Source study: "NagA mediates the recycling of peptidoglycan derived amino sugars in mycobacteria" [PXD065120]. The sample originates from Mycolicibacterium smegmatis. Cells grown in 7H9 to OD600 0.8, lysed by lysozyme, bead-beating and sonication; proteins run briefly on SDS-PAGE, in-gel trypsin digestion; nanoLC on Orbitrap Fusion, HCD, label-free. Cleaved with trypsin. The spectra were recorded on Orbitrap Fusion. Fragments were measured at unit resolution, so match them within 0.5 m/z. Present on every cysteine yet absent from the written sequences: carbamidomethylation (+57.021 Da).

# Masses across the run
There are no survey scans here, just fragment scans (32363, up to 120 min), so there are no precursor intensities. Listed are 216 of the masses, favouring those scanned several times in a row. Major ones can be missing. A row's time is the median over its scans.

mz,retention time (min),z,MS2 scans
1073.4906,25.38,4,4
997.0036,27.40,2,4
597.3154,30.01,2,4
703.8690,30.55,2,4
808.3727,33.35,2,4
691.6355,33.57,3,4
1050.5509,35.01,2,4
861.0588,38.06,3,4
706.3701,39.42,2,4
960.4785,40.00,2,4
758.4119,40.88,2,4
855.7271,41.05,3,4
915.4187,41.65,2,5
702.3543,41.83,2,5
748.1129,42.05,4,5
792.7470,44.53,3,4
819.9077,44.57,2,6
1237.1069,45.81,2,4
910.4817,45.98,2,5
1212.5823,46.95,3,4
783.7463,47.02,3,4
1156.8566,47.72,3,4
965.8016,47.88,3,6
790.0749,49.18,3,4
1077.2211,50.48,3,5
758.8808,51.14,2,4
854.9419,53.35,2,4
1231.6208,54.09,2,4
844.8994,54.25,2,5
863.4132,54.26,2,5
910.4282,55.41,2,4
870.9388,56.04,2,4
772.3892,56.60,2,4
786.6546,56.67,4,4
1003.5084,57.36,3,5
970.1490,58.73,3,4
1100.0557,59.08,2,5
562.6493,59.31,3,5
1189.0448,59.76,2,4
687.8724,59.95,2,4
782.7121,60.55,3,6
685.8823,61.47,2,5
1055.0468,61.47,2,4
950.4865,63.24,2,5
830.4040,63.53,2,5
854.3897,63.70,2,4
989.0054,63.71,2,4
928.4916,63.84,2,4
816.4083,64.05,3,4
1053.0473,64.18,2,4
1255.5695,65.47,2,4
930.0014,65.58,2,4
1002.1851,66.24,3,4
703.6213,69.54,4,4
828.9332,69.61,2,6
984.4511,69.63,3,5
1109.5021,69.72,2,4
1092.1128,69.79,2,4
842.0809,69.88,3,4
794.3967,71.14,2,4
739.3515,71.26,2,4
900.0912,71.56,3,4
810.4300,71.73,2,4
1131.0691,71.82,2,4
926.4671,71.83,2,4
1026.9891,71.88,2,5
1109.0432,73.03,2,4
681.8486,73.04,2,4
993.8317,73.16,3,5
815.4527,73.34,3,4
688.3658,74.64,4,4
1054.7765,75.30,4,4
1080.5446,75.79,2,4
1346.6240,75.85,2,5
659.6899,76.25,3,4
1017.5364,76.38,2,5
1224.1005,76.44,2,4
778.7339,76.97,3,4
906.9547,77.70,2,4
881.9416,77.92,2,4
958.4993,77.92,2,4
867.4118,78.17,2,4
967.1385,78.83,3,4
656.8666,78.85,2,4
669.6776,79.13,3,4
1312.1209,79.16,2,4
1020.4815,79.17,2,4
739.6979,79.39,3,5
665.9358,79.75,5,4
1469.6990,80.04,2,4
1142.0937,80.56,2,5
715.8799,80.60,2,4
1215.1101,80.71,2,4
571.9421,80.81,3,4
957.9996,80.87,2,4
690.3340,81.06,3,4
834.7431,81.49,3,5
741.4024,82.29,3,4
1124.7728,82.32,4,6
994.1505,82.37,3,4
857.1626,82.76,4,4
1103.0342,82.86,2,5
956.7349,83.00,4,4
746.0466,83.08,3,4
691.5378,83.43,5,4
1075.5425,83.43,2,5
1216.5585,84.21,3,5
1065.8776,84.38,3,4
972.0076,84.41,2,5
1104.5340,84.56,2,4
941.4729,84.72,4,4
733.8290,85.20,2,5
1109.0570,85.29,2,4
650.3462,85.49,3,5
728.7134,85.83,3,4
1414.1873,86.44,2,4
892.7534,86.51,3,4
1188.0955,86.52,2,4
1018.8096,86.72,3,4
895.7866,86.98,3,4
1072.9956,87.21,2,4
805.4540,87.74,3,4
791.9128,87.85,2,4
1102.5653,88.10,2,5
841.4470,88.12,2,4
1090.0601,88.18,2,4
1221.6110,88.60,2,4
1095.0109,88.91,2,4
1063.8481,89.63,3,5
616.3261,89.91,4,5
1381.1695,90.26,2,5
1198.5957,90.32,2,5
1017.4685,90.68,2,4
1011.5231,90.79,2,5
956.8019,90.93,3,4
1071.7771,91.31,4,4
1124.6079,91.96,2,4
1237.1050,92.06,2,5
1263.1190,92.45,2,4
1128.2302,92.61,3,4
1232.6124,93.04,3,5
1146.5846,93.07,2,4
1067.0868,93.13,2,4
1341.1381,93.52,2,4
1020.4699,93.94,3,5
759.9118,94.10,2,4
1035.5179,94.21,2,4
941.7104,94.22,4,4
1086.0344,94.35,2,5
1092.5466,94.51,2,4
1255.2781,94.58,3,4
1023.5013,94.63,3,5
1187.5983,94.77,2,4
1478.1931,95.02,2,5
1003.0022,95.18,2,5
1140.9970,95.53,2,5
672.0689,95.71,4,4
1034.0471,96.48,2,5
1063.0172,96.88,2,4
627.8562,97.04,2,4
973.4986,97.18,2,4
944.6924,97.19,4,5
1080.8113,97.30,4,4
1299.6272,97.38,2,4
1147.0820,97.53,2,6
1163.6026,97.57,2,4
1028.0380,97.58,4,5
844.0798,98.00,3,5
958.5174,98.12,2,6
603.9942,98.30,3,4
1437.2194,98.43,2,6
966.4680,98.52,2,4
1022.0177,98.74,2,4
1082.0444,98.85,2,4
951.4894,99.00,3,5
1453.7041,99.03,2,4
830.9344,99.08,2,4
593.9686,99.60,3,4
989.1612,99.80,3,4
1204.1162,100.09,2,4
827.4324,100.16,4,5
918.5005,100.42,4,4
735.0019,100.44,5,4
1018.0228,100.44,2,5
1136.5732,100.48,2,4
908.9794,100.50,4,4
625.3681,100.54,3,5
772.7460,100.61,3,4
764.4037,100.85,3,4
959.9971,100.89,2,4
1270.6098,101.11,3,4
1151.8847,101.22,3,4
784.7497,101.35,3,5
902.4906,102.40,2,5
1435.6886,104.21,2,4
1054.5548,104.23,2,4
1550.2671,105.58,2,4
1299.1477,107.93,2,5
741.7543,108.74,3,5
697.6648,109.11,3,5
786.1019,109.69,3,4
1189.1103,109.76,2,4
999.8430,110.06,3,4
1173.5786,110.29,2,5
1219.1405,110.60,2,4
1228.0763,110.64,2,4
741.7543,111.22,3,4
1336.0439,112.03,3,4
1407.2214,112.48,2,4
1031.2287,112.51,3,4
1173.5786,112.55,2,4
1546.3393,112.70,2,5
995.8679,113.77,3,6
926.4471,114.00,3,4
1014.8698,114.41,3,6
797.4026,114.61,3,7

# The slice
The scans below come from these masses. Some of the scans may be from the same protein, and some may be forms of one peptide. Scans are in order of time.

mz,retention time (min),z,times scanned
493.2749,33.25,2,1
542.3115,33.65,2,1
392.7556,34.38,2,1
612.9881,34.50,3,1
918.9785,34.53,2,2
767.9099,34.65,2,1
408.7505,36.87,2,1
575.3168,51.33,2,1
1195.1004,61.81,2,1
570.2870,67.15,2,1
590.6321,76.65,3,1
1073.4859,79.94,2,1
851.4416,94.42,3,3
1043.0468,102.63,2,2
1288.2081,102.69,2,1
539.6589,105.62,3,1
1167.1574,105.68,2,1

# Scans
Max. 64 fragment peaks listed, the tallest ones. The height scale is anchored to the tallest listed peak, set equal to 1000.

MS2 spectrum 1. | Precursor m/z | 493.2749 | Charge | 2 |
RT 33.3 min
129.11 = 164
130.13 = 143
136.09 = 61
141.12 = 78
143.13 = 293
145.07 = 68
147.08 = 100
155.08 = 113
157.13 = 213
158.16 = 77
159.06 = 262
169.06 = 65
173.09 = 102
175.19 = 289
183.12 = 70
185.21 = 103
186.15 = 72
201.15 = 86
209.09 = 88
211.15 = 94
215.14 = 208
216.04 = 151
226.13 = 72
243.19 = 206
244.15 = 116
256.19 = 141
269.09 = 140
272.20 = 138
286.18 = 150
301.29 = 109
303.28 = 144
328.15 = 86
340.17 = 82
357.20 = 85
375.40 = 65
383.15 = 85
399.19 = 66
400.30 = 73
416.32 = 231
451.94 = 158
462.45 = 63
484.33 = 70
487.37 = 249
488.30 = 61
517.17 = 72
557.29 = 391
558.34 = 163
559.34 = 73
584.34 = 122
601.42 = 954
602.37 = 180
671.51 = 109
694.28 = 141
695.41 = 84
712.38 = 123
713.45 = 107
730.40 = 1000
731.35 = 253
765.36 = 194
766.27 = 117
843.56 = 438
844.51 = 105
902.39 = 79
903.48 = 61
Peak annotations:
175.19,y_1 +R
303.28,y_2 +Q
416.32,y_3 +L
487.37,y_4 +A
601.42,y_5 +N
301.29,y_5 2+
730.40,y_6 +E
843.56,y_7 +L
143.13,b_2 +AA
256.19,b_3 +L
157.13,y_1-H2O
286.18,y_2-NH3
584.34,y_5-NH3
712.38,y_6-H2O
484.33,parent-H2O 2+
488.30,y_4 iso1
602.37,y_5 iso1
731.35,y_6 iso1
844.51,y_7 iso1
Top candidate: AALENALQR
Chance of being right: 0.99
Protein: Conserved alanine and leucine rich protein (MSMEI_5939, I7GA12)

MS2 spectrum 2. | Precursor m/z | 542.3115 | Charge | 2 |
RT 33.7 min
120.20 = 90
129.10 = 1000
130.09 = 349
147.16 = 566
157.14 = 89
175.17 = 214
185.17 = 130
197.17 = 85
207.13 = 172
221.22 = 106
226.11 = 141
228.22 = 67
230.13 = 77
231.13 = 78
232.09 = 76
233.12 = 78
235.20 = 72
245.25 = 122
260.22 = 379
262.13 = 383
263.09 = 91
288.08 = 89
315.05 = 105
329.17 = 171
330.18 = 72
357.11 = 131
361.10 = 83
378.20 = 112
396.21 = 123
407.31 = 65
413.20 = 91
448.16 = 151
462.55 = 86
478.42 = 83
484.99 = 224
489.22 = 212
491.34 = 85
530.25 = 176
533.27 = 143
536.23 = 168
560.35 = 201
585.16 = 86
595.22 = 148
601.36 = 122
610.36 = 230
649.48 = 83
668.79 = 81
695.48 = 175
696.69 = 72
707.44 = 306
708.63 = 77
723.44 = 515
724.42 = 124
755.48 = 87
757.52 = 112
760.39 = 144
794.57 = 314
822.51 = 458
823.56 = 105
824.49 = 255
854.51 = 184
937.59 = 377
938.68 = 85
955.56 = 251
Peak annotations:
147.16,y_1 +K
262.13,y_2 +D
361.10,y_3 +V
755.48,y_7
484.99,y_9 2+ +GR
329.17,b_3 +DGR
610.36,b_6 +PLA
723.44,b_7 +L
822.51,b_8 +V
937.59,b_9 +D
129.10,y_1-H2O
695.48,a_7
533.27,parent-H2O 2+
724.42,b_7 iso1
823.56,b_8 iso1
938.68,b_9 iso1
Top candidate: DGRPLALVDK
Chance of being right: 0.99
Protein: Pyrimidine-nucleoside phosphorylase (MSMEG_1675, A0QT13)

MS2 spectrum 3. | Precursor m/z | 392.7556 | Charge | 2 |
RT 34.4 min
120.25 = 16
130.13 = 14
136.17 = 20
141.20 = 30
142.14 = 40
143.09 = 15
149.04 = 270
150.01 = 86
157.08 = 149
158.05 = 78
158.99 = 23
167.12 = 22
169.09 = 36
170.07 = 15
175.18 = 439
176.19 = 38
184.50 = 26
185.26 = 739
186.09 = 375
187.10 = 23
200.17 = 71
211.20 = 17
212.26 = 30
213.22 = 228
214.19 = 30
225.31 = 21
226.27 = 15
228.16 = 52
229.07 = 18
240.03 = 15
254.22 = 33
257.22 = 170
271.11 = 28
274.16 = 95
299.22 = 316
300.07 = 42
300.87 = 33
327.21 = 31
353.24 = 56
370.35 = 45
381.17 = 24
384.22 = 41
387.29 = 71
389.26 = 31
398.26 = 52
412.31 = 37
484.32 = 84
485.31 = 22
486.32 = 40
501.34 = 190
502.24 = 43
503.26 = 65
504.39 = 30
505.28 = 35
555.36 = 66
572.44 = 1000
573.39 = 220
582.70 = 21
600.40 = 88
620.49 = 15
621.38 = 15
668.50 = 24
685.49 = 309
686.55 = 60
Peak annotations:
175.18,y_1 +R
274.16,y_2 +V
387.29,y_3 +I
501.34,y_4 +N
572.44,y_5 +A
685.49,y_6 +L
213.22,b_2 +VL
398.26,b_4 +AN
157.08,y_1-H2O
257.22,y_2-NH3
484.32,y_4-NH3
555.36,y_5-NH3
668.50,y_6-NH3
381.17,b_4-NH3
185.26,a_2
485.31,y_4-NH3 iso1
502.24,y_4 iso1
573.39,y_5 iso1
686.55,y_6 iso1
Top candidate: VLANIVR
Chance of being right: 0.99
Protein: Cyclopropane fatty-acyl-phospholipid synthase (MSMEI_6119, I7FML1)

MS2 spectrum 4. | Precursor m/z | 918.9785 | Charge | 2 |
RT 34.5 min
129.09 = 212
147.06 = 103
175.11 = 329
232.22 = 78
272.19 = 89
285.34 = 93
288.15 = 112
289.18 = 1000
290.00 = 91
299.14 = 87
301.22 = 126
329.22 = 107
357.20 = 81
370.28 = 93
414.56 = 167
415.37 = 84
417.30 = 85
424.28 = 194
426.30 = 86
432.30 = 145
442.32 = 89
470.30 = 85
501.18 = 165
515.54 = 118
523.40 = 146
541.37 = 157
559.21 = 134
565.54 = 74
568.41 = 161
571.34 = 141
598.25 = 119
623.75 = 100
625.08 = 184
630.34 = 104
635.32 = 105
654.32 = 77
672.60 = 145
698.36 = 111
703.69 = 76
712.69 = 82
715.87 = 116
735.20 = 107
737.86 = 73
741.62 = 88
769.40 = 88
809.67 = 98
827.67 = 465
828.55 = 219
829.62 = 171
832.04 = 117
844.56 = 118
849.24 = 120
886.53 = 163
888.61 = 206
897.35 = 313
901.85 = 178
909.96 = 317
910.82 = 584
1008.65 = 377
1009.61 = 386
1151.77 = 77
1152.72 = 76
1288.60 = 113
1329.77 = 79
Peak annotations:
175.11,y_1 +R
289.18,y_2 +N
501.18,y_4 +PD
698.36,y_11 2+
329.22,b_4
442.32,b_5 +L
272.19,y_2-NH3
1151.77,y_9-NH3
424.28,b_5-H2O
301.22,a_4
909.96,parent-H2O 2+
910.82,parent-NH3 2+
Top candidate: TGGLLLNHCITRPDNR
Chance of being right: 0.90
Protein: Cyclopropane fatty-acyl-phospholipid synthase (MSMEI_6119, I7FML1)

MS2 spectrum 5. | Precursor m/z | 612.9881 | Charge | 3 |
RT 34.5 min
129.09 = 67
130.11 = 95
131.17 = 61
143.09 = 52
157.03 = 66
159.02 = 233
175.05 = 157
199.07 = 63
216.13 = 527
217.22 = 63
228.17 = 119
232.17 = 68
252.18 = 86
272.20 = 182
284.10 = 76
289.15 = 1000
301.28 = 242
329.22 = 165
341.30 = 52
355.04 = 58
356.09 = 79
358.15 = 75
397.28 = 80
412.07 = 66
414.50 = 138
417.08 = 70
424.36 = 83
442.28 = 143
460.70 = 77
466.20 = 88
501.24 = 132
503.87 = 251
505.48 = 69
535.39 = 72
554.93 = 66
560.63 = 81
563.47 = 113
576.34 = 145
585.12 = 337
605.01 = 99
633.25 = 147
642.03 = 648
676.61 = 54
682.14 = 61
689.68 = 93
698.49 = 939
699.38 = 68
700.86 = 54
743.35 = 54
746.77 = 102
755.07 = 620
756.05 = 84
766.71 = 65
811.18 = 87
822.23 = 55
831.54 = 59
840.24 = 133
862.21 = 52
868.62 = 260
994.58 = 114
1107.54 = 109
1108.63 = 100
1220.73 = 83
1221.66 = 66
Same neutral mass as scan 4, in a different charge state and at about the same time. Recurring here: scan 4's b_4, b_5, y_1, y_2, y_4 and y_11 2+.
Peak annotations:
175.05,y_1 +R
289.15,y_2 +N
501.24,y_4 +PD
585.12,y_9 2+
642.03,y_10 2+ +N
698.49,y_11 2+ +L
466.20,y_11 3+
755.07,y_12 2+ +L
503.87,y_12 3+
840.24,y_14 2+ +GL
560.63,y_14 3+
868.62,y_15 2+ +G
159.02,b_2 +TG
216.13,b_3 +G
329.22,b_4 +L
442.28,b_5 +L
157.03,y_1-H2O
272.20,y_2-NH3
633.25,y_10-NH3 2+ or y_10-H2O 2+
Top candidate: TGGLLLNHCITRPDNR
Chance of being right: 0.99
Protein: Cyclopropane fatty-acyl-phospholipid synthase (MSMEI_6119, I7FML1)

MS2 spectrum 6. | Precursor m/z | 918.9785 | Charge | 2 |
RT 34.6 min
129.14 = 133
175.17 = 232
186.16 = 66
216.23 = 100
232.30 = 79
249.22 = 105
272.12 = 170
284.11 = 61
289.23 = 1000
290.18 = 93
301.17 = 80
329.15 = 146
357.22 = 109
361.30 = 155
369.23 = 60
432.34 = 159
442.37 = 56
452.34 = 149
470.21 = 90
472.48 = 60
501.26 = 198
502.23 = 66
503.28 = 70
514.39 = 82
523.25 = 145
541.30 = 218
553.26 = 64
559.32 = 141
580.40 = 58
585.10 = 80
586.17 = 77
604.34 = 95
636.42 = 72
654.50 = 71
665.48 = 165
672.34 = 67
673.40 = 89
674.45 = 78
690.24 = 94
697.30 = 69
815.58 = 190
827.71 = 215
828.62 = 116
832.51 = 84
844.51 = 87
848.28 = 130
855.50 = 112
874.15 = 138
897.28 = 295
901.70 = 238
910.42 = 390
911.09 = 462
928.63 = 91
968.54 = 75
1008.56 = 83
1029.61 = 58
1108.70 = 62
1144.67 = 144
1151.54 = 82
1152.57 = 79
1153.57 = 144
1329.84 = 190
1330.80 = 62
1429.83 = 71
The same precursor as scan 4 and at about the same time. The peaks in common include that scan's b_4, b_5, y_1, y_2 and y_4.
Peak annotations:
175.17,y_1 +R
289.23,y_2 +N
501.26,y_4 +PD
585.10,y_9 2+
216.23,b_3 +TGG
329.15,b_4 +L
442.37,b_5 +L
272.12,y_2-NH3
1151.54,y_9-NH3
301.17,a_4
910.42,parent-H2O 2+
502.23,y_4 iso1
Top candidate: TGGLLLNHCITRPDNR
Chance of being right: 0.90
Protein: Cyclopropane fatty-acyl-phospholipid synthase (MSMEI_6119, I7FML1)

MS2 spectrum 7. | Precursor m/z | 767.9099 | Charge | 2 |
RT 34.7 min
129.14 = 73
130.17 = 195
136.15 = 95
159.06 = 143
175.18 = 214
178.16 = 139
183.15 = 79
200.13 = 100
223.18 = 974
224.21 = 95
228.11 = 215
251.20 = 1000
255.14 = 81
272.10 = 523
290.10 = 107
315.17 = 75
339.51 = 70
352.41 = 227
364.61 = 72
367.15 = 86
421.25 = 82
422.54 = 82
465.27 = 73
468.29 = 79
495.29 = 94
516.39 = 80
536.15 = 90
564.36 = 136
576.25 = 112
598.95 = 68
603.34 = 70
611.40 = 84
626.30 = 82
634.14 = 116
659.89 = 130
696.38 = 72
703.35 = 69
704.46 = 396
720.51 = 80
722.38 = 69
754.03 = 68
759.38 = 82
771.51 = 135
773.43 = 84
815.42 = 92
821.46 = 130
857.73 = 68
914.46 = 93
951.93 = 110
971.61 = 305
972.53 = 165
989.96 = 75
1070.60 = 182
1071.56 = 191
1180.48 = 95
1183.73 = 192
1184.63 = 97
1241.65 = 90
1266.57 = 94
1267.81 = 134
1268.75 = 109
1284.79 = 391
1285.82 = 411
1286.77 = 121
Peak annotations:
175.18,y_1 +R
272.10,y_2 +P
815.42,y_6
914.46,y_7 +V
1070.60,y_9 +VG
1183.73,y_10 +L
1284.79,y_11 +T
251.20,b_2 +HL
352.41,b_3 +T
465.27,b_4 +L
720.51,b_7 +VGV
857.73,b_8 +H
255.14,y_2-NH3
603.34,b_6-H2O
223.18,a_2
564.36,y_4 or b_5
971.61,y_8 or b_9
136.15,Y immonium
1184.63,y_10 iso1
Top candidate: HLTLVGVHNYEPR
Chance of being right: 0.99
Protein: alcohol dehydrogenase (MSMEI_4296, I7G535)

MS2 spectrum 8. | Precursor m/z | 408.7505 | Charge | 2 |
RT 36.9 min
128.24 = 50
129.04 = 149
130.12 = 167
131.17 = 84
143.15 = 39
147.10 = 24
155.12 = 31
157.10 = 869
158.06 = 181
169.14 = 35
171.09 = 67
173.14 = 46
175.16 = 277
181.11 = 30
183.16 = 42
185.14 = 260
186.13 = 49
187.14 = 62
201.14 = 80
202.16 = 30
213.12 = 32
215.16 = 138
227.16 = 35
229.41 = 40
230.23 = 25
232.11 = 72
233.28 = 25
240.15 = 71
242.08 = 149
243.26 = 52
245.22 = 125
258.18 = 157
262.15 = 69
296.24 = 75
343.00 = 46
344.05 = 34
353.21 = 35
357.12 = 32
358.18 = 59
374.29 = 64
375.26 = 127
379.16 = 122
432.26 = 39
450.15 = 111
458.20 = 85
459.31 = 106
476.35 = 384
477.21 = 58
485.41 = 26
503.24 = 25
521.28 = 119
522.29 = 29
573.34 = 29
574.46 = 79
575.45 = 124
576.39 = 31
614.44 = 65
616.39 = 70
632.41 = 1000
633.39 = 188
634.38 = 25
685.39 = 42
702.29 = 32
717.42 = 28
Peak annotations:
175.16,y_1 +R
262.15,y_2 +S
375.26,y_3 +L
476.35,y_4 +T
575.45,y_5 +V
632.41,y_6 +G
185.14,b_2 +AL
242.08,b_3 +G
245.22,y_2-NH3
459.31,y_4-NH3
157.10,a_2 or y_1-H2O
477.21,y_4 iso1
576.39,y_5 iso1
633.39,y_6 iso1
Top candidate: ALGVTLSR
Chance of being right: 0.99
Protein: Cyclopropane fatty-acyl-phospholipid synthase (MSMEI_6119, I7FML1)

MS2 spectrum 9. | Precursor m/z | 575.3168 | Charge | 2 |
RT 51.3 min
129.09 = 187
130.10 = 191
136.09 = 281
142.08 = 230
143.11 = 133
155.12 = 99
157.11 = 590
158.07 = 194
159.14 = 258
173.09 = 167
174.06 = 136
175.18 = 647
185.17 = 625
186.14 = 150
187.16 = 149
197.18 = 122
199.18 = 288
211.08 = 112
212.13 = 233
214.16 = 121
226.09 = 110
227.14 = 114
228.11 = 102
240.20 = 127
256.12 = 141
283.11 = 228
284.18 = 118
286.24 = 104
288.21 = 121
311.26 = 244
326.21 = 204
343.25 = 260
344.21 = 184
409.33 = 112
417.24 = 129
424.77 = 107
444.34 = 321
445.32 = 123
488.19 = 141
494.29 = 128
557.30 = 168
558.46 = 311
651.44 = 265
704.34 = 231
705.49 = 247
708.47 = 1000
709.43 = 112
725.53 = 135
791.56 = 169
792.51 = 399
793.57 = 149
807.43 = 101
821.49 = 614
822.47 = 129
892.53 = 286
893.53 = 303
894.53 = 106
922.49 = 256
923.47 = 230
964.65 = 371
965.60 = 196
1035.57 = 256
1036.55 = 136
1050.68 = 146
Peak annotations:
175.18,y_1 +R
417.24,y_3 +LE
651.44,y_5 +YA
326.21,y_5 2+
708.47,y_6 +G
821.49,y_7 +L
892.53,y_8 +A
1050.68,y_10 +GT
157.11,b_2 +VG
286.24,y_2-H2O
240.20,b_3-H2O
311.26,b_4-H2O
129.09,a_2
136.09,Y immonium
709.43,y_6 iso1
822.47,y_7 iso1
Top candidate: VGTALGYALER
Chance of being right: 0.99
Protein: Conserved alanine and leucine rich protein (MSMEI_5939, I7GA12)

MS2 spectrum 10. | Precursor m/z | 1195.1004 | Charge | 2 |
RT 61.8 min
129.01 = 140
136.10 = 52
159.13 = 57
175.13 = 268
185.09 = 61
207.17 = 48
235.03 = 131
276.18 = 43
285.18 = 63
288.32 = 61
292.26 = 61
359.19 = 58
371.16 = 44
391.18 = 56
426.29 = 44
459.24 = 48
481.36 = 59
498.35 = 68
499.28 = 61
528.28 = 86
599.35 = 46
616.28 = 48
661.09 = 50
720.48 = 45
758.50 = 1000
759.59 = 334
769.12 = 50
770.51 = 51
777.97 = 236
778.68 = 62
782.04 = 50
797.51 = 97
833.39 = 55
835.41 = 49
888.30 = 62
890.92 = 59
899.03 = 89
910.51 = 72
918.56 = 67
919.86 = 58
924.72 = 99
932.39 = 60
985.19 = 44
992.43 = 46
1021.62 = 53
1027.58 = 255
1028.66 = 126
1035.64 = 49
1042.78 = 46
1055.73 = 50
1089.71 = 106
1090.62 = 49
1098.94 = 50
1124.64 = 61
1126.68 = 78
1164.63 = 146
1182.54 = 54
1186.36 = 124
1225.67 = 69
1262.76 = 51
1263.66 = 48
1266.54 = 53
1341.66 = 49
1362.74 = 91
Peak annotations:
175.13,y_1 +R
288.32,y_2 +L
498.35,y_4 +PL
758.50,y_6 +PY
1027.58,y_9 +PGD
1164.63,y_10 +H
777.97,y_14 2+
899.03,y_16 2+ +LE
985.19,y_18 2+ +GD
235.03,b_2 +AY
835.41,b_8
932.39,b_9 +P
1126.68,b_11 +HG
1225.67,b_12 +V
1362.74,b_13 +H
481.36,y_4-NH3
207.17,a_2
1186.36,parent-H2O 2+
136.10,Y immonium
759.59,y_6 iso1
Top candidate: AYVSGDLEPHGVHPGDPYPLLR
Chance of being right: 0.99
Protein: Cyclopropane fatty-acyl-phospholipid synthase (MSMEI_6119, I7FML1)

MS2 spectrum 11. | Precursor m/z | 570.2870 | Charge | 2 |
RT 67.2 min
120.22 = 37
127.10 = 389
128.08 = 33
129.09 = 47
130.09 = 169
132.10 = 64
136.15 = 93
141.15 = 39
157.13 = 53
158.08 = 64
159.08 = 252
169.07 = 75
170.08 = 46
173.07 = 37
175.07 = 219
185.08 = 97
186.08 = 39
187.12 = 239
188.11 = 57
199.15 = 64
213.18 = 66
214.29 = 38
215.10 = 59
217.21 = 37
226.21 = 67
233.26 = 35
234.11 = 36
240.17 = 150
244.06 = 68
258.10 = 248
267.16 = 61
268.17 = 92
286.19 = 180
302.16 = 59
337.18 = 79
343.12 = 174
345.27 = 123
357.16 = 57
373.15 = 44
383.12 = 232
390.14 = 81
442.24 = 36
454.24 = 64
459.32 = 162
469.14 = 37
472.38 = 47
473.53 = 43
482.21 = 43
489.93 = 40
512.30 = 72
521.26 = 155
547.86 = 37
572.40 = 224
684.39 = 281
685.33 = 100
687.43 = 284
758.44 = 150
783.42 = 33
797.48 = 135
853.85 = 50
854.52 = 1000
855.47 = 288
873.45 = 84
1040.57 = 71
Peak annotations:
175.07,y_1 +R
390.14,y_4 +AGS
521.26,y_5 +M
684.39,y_6 +Y
797.48,y_7 +L
854.52,y_8 +G
1040.57,y_9 +W
286.19,b_2 +VW
343.12,b_3 +G
157.13,y_1-H2O
158.08,y_1-NH3
302.16,y_3-NH3
373.15,y_4-NH3
268.17,b_2-H2O
258.10,a_2
136.15,Y immonium
159.08,W immonium
685.33,y_6 iso1
855.47,y_8 iso1
Top candidate: VWGLYMAGSR
Chance of being right: 0.99
Protein: Cyclopropane fatty-acyl-phospholipid synthase (MSMEI_6119, I7FML1)

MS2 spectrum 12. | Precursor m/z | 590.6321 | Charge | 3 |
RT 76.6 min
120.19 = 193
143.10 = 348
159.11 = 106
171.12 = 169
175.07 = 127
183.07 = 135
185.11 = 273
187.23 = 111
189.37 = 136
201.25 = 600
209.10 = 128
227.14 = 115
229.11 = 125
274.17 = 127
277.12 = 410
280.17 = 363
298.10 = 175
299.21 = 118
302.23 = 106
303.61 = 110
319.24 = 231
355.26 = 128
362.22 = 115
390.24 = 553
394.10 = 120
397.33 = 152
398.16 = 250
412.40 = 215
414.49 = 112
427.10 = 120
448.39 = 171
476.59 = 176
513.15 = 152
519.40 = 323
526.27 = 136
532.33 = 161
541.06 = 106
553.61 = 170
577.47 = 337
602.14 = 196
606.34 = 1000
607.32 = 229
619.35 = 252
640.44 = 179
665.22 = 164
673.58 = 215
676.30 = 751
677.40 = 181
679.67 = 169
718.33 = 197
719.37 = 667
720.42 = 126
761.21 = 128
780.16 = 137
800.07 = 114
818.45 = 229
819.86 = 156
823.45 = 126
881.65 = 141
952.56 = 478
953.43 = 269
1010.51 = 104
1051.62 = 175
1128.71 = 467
Peak annotations:
319.24,y_3 +SRG
390.24,y_4 +A
519.40,y_5 +E
606.34,y_6 +S
719.37,y_7 +L
818.45,y_8 +V
209.10,b_2 +AH
280.17,b_3 +A
189.37,b_4 2+ +P
577.47,b_6 +EA
676.30,b_7 +V
823.45,b_8 +F
412.40,b_8 2+
952.56,b_9 +E
1051.62,b_10 +V
526.27,b_10 2+
302.23,y_3-NH3
120.19,F immonium
607.32,y_6 iso1
677.40,b_7 iso1
720.42,y_7 iso1
953.43,b_9 iso1
Top candidate: AHAPEAVFEVLSEASRG
Chance of being right: 0.99
Protein: Conserved alanine and leucine rich protein (MSMEI_5939, I7GA12)

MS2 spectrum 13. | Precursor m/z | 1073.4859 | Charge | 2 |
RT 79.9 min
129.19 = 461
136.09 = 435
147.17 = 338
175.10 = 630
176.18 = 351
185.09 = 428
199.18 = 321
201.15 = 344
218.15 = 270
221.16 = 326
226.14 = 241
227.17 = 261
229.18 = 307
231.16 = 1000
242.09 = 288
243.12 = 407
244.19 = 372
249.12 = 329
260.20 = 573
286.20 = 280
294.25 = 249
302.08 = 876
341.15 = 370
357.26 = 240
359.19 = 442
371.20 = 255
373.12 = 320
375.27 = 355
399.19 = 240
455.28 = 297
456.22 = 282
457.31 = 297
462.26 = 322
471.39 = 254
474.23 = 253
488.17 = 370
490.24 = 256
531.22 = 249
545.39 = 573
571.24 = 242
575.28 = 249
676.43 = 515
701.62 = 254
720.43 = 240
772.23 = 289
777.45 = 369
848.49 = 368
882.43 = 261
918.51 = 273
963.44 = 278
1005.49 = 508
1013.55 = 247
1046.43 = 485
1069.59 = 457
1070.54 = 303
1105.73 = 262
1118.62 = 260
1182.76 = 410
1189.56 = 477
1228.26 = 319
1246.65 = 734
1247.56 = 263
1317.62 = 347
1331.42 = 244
Peak annotations:
147.17,y_1 +K
260.20,y_2 +L
375.27,y_3 +D
545.39,y_5 +GL
676.43,y_6 +M
777.45,y_7 +T
848.49,y_8 +A
963.44,y_9 +D
1189.56,y_11 +PE
1246.65,y_12 +G
1317.62,y_13 +A
249.12,b_2 +FT
129.19,y_1-H2O
357.26,y_3-H2O
471.39,y_4-NH3
231.16,b_2-H2O
302.08,b_3-H2O
882.43,b_9-H2O
221.16,a_2
455.28,a_4
136.09,Y immonium
1247.56,y_12 iso1
Top candidate: FTAYDGSSAGPEDATMGLDLK
Chance of being right: 0.99
Protein: Cyclopropane fatty-acyl-phospholipid synthase (MSMEI_6119, I7FML1)

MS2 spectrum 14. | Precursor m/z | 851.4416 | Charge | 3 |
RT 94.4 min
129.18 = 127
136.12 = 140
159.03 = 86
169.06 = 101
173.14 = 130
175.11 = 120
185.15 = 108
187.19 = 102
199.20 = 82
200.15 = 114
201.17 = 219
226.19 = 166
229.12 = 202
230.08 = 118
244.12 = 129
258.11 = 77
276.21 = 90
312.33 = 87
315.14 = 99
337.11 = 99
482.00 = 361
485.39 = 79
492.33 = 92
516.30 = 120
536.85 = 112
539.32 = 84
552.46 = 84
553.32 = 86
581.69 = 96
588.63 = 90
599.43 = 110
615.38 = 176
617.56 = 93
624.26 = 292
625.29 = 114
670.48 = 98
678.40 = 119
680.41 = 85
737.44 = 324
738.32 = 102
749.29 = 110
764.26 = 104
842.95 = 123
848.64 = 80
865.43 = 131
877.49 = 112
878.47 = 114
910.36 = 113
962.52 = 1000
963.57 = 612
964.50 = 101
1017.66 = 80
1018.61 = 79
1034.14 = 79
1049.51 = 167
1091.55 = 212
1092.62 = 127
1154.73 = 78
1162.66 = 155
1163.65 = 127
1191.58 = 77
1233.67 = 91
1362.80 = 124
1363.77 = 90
Peak annotations:
175.11,y_1 +R
553.32,y_4 +QSY
624.26,y_5 +A
737.44,y_6 +L
865.43,y_7 +Q
962.52,y_8 +P
482.00,y_8 2+
1091.55,y_9 +E
173.14,b_2 +GD
244.12,b_3 +A
315.14,b_4 +A
485.39,b_6 +AV
764.26,b_9 +AAH
877.49,b_10 +L
1049.51,b_12 +TA
1162.66,b_13 +L
581.69,b_13 2+
1233.67,b_14 +A
617.56,b_14 2+
1362.80,b_15 +E
226.19,b_3-H2O
516.30,b_12-H2O 2+
136.12,Y immonium
625.29,y_5 iso1
738.32,y_6 iso1
1092.62,y_9 iso1
1163.65,b_13 iso1
1363.77,b_15 iso1
Top candidate: GDAAAVAAHLTALAEVEPQLAQSYR
Chance of being right: 0.99
Protein: Conserved alanine and leucine rich protein (MSMEI_5939, I7GA12)

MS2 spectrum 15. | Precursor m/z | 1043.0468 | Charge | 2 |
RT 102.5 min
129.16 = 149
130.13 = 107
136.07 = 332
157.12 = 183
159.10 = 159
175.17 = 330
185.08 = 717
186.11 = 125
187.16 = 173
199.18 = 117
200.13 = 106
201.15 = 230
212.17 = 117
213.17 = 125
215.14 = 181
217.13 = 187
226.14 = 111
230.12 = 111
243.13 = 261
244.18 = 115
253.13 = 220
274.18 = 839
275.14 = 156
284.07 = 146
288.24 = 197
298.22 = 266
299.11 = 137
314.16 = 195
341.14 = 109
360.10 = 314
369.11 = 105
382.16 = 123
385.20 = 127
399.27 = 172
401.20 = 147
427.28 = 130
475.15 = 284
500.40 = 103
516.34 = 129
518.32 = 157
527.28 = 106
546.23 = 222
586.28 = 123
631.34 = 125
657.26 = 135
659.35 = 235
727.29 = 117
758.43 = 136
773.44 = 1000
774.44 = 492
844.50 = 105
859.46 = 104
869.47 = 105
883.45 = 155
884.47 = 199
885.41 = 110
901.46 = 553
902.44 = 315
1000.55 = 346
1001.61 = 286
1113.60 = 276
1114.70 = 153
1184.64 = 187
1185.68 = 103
Peak annotations:
175.17,y_1 +R
274.18,y_2 +V
773.44,y_7
1000.55,y_9 +VQ
1113.60,y_10 +L
185.08,b_2 +LA
298.22,b_3 +L
427.28,b_4 +E
659.35,y_6-NH3
884.47,y_8-NH3
399.27,a_4
758.43,a_7
157.12,a_2 or y_1-H2O
883.45,b_8-H2O or y_8-H2O
901.46,y_8 or b_8
1184.64,y_11 or b_11
774.44,y_7 iso1
885.41,y_8-NH3 iso1
1114.70,y_10 iso1
Top candidate: LALEPFDDALVQPSSIDVR
Chance of being right: 0.99
Protein: dCTP deaminase, dUMP-forming (dcd, A0QQ98)

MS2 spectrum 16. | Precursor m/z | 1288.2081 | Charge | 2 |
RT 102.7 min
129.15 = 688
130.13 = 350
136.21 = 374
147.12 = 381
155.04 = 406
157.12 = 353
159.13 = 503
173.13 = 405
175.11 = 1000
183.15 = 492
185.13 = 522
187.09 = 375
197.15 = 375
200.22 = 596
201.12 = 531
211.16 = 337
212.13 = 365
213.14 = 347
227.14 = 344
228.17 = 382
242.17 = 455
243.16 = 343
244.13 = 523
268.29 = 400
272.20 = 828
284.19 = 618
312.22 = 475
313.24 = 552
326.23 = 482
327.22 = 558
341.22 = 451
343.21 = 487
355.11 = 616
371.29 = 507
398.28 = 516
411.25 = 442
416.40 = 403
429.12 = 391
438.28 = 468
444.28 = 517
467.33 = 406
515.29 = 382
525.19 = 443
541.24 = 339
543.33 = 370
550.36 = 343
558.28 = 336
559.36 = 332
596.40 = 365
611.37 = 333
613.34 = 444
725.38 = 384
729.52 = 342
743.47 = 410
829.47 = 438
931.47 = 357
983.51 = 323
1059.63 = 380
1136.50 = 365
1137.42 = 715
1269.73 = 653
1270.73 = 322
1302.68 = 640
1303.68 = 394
Peak annotations:
175.11,y_1 +R
272.20,y_2 +P
343.21,y_3 +A
444.28,y_4 +T
543.33,y_5 +V
931.47,y_9
1059.63,y_11 +GA
1269.73,y_13 +PI
185.13,b_2 +AL
284.19,b_3 +V
355.11,b_4 +A
611.37,b_7 +AQG
983.51,b_11
157.12,a_2 or y_1-H2O
1270.73,y_13 iso1
Top candidate: ALVAAQGGDLSLPLPIGAASETVTAPR
Chance of being right: 0.99
Protein: Pyrimidine-nucleoside phosphorylase (MSMEG_1675, A0QT13)

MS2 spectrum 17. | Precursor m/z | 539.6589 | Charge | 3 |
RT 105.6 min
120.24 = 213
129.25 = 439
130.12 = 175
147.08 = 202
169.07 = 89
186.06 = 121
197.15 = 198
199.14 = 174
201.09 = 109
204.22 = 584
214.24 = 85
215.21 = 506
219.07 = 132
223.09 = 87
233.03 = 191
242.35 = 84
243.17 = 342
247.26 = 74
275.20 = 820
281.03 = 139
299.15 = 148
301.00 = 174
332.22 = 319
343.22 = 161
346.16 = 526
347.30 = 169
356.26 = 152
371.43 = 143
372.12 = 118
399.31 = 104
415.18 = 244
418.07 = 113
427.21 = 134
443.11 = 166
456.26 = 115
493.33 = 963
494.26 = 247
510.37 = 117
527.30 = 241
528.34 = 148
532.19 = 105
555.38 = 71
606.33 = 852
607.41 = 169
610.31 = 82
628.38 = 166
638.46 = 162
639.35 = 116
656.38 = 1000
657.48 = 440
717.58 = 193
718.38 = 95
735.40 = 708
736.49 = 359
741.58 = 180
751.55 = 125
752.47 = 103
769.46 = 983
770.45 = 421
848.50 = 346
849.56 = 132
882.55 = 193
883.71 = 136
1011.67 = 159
Peak annotations:
147.08,y_1 +K
204.22,y_2 +G
275.20,y_3 +A
346.16,y_4 +A
493.33,y_5 +F
247.26,y_5 2+
606.33,y_6 +I
735.40,y_7 +E
848.50,y_8 +L
343.22,b_3 +KLT
456.26,b_4 +L
527.30,b_5 +A
656.38,b_6 +E
769.46,b_7 +I
882.55,b_8 +L
1011.67,b_9 +E
214.24,a_2
494.26,y_5 iso1
607.41,y_6 iso1
657.48,b_6 iso1
736.49,y_7 iso1
770.45,b_7 iso1
849.56,y_8 iso1
883.71,b_8 iso1
Top candidate: KLTLAEILEIFAAGK
Chance of being right: 0.99
Protein: Cyclopropane fatty-acyl-phospholipid synthase (MSMEI_6119, I7FML1)

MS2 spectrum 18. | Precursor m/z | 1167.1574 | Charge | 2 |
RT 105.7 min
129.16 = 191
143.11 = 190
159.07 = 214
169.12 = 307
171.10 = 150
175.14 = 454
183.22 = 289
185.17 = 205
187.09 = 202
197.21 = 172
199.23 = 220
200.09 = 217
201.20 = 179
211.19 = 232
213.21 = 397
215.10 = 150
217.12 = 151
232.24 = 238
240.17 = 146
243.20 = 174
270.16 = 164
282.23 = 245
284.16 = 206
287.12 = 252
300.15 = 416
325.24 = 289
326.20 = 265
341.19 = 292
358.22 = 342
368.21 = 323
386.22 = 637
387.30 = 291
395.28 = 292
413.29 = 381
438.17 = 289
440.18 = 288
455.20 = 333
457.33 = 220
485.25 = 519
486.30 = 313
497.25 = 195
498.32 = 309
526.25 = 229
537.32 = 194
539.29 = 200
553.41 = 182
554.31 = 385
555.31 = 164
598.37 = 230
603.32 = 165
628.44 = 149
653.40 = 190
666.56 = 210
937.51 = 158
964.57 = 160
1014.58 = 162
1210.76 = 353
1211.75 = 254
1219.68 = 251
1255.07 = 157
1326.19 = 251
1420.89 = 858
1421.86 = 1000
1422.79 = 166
Peak annotations:
175.14,y_1 +R
387.30,y_3 +LV
1014.58,y_9
1210.76,y_11 +PV
1420.89,y_13 +PL
287.12,b_4
386.22,b_5 +V
485.25,b_6 +V
598.37,b_7 +I
368.21,b_5-H2O
358.22,a_5
457.33,a_6
1211.75,y_11 iso1
Top candidate: GGGDVVIESVPLPVLQTGEVLVR
Chance of being right: 0.90
Protein: alcohol dehydrogenase (MSMEI_4296, I7G535)

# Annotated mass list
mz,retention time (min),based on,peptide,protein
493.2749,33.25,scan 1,AALENALQR,Conserved alanine and leucine rich protein (I7GA12)
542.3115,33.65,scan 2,DGRPLALVDK,Pyrimidine-nucleoside phosphorylase (A0QT13)
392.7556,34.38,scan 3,VLANIVR,Cyclopropane fatty-acyl-phospholipid synthase (I7FML1)
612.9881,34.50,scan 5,TGGLLLNHCITRPDNR,Cyclopropane fatty-acyl-phospholipid synthase (I7FML1)
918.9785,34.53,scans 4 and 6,TGGLLLNHCITRPDNR,Cyclopropane fatty-acyl-phospholipid synthase (I7FML1)
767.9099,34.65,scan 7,HLTLVGVHNYEPR,alcohol dehydrogenase (I7G535)
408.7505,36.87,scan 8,ALGVTLSR,Cyclopropane fatty-acyl-phospholipid synthase (I7FML1)
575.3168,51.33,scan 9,VGTALGYALER,Conserved alanine and leucine rich protein (I7GA12)
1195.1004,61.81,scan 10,AYVSGDLEPHGVHPGDPYPLLR,Cyclopropane fatty-acyl-phospholipid synthase (I7FML1)
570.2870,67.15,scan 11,VWGLYMAGSR,Cyclopropane fatty-acyl-phospholipid synthase (I7FML1)
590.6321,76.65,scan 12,AHAPEAVFEVLSEASRG,Conserved alanine and leucine rich protein (I7GA12)
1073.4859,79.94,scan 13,FTAYDGSSAGPEDATMGLDLK,Cyclopropane fatty-acyl-phospholipid synthase (I7FML1)
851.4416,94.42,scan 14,GDAAAVAAHLTALAEVEPQLAQSYR,Conserved alanine and leucine rich protein (I7GA12)
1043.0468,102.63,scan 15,LALEPFDDALVQPSSIDVR,dcd
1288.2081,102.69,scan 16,ALVAAQGGDLSLPLPIGAASETVTAPR,Pyrimidine-nucleoside phosphorylase (A0QT13)
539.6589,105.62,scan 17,KLTLAEILEIFAAGK,Cyclopropane fatty-acyl-phospholipid synthase (I7FML1)
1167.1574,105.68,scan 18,GGGDVVIESVPLPVLQTGEVLVR,alcohol dehydrogenase (I7G535)

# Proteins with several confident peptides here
- Scans 1, 9, 12 and 14: 4 peptides of Conserved alanine and leucine rich protein (MSMEI_5939, I7GA12). These scans cover residues 30-40, 245-253, 265-289 and 299-315 of its 315 residues.
- Scans 2 and 16: 2 peptides of Pyrimidine-nucleoside phosphorylase (MSMEG_1675, A0QT13). These scans cover residues 63-72 and 295-321 of its 413 residues.
- Scans 3, 4, 5, 6, 8, 10, 11, 13 and 17: 7 peptides of Cyclopropane fatty-acyl-phospholipid synthase (MSMEI_6119, I7FML1). These scans cover residues 15-29, 34-54, 74-95, 110-116, 232-239, 303-318 and 393-402 of its 437 residues.
- Scans 7 and 18: 2 peptides of alcohol dehydrogenase (MSMEI_4296, I7G535). These scans cover residues 25-47 and 299-311 of its 360 residues.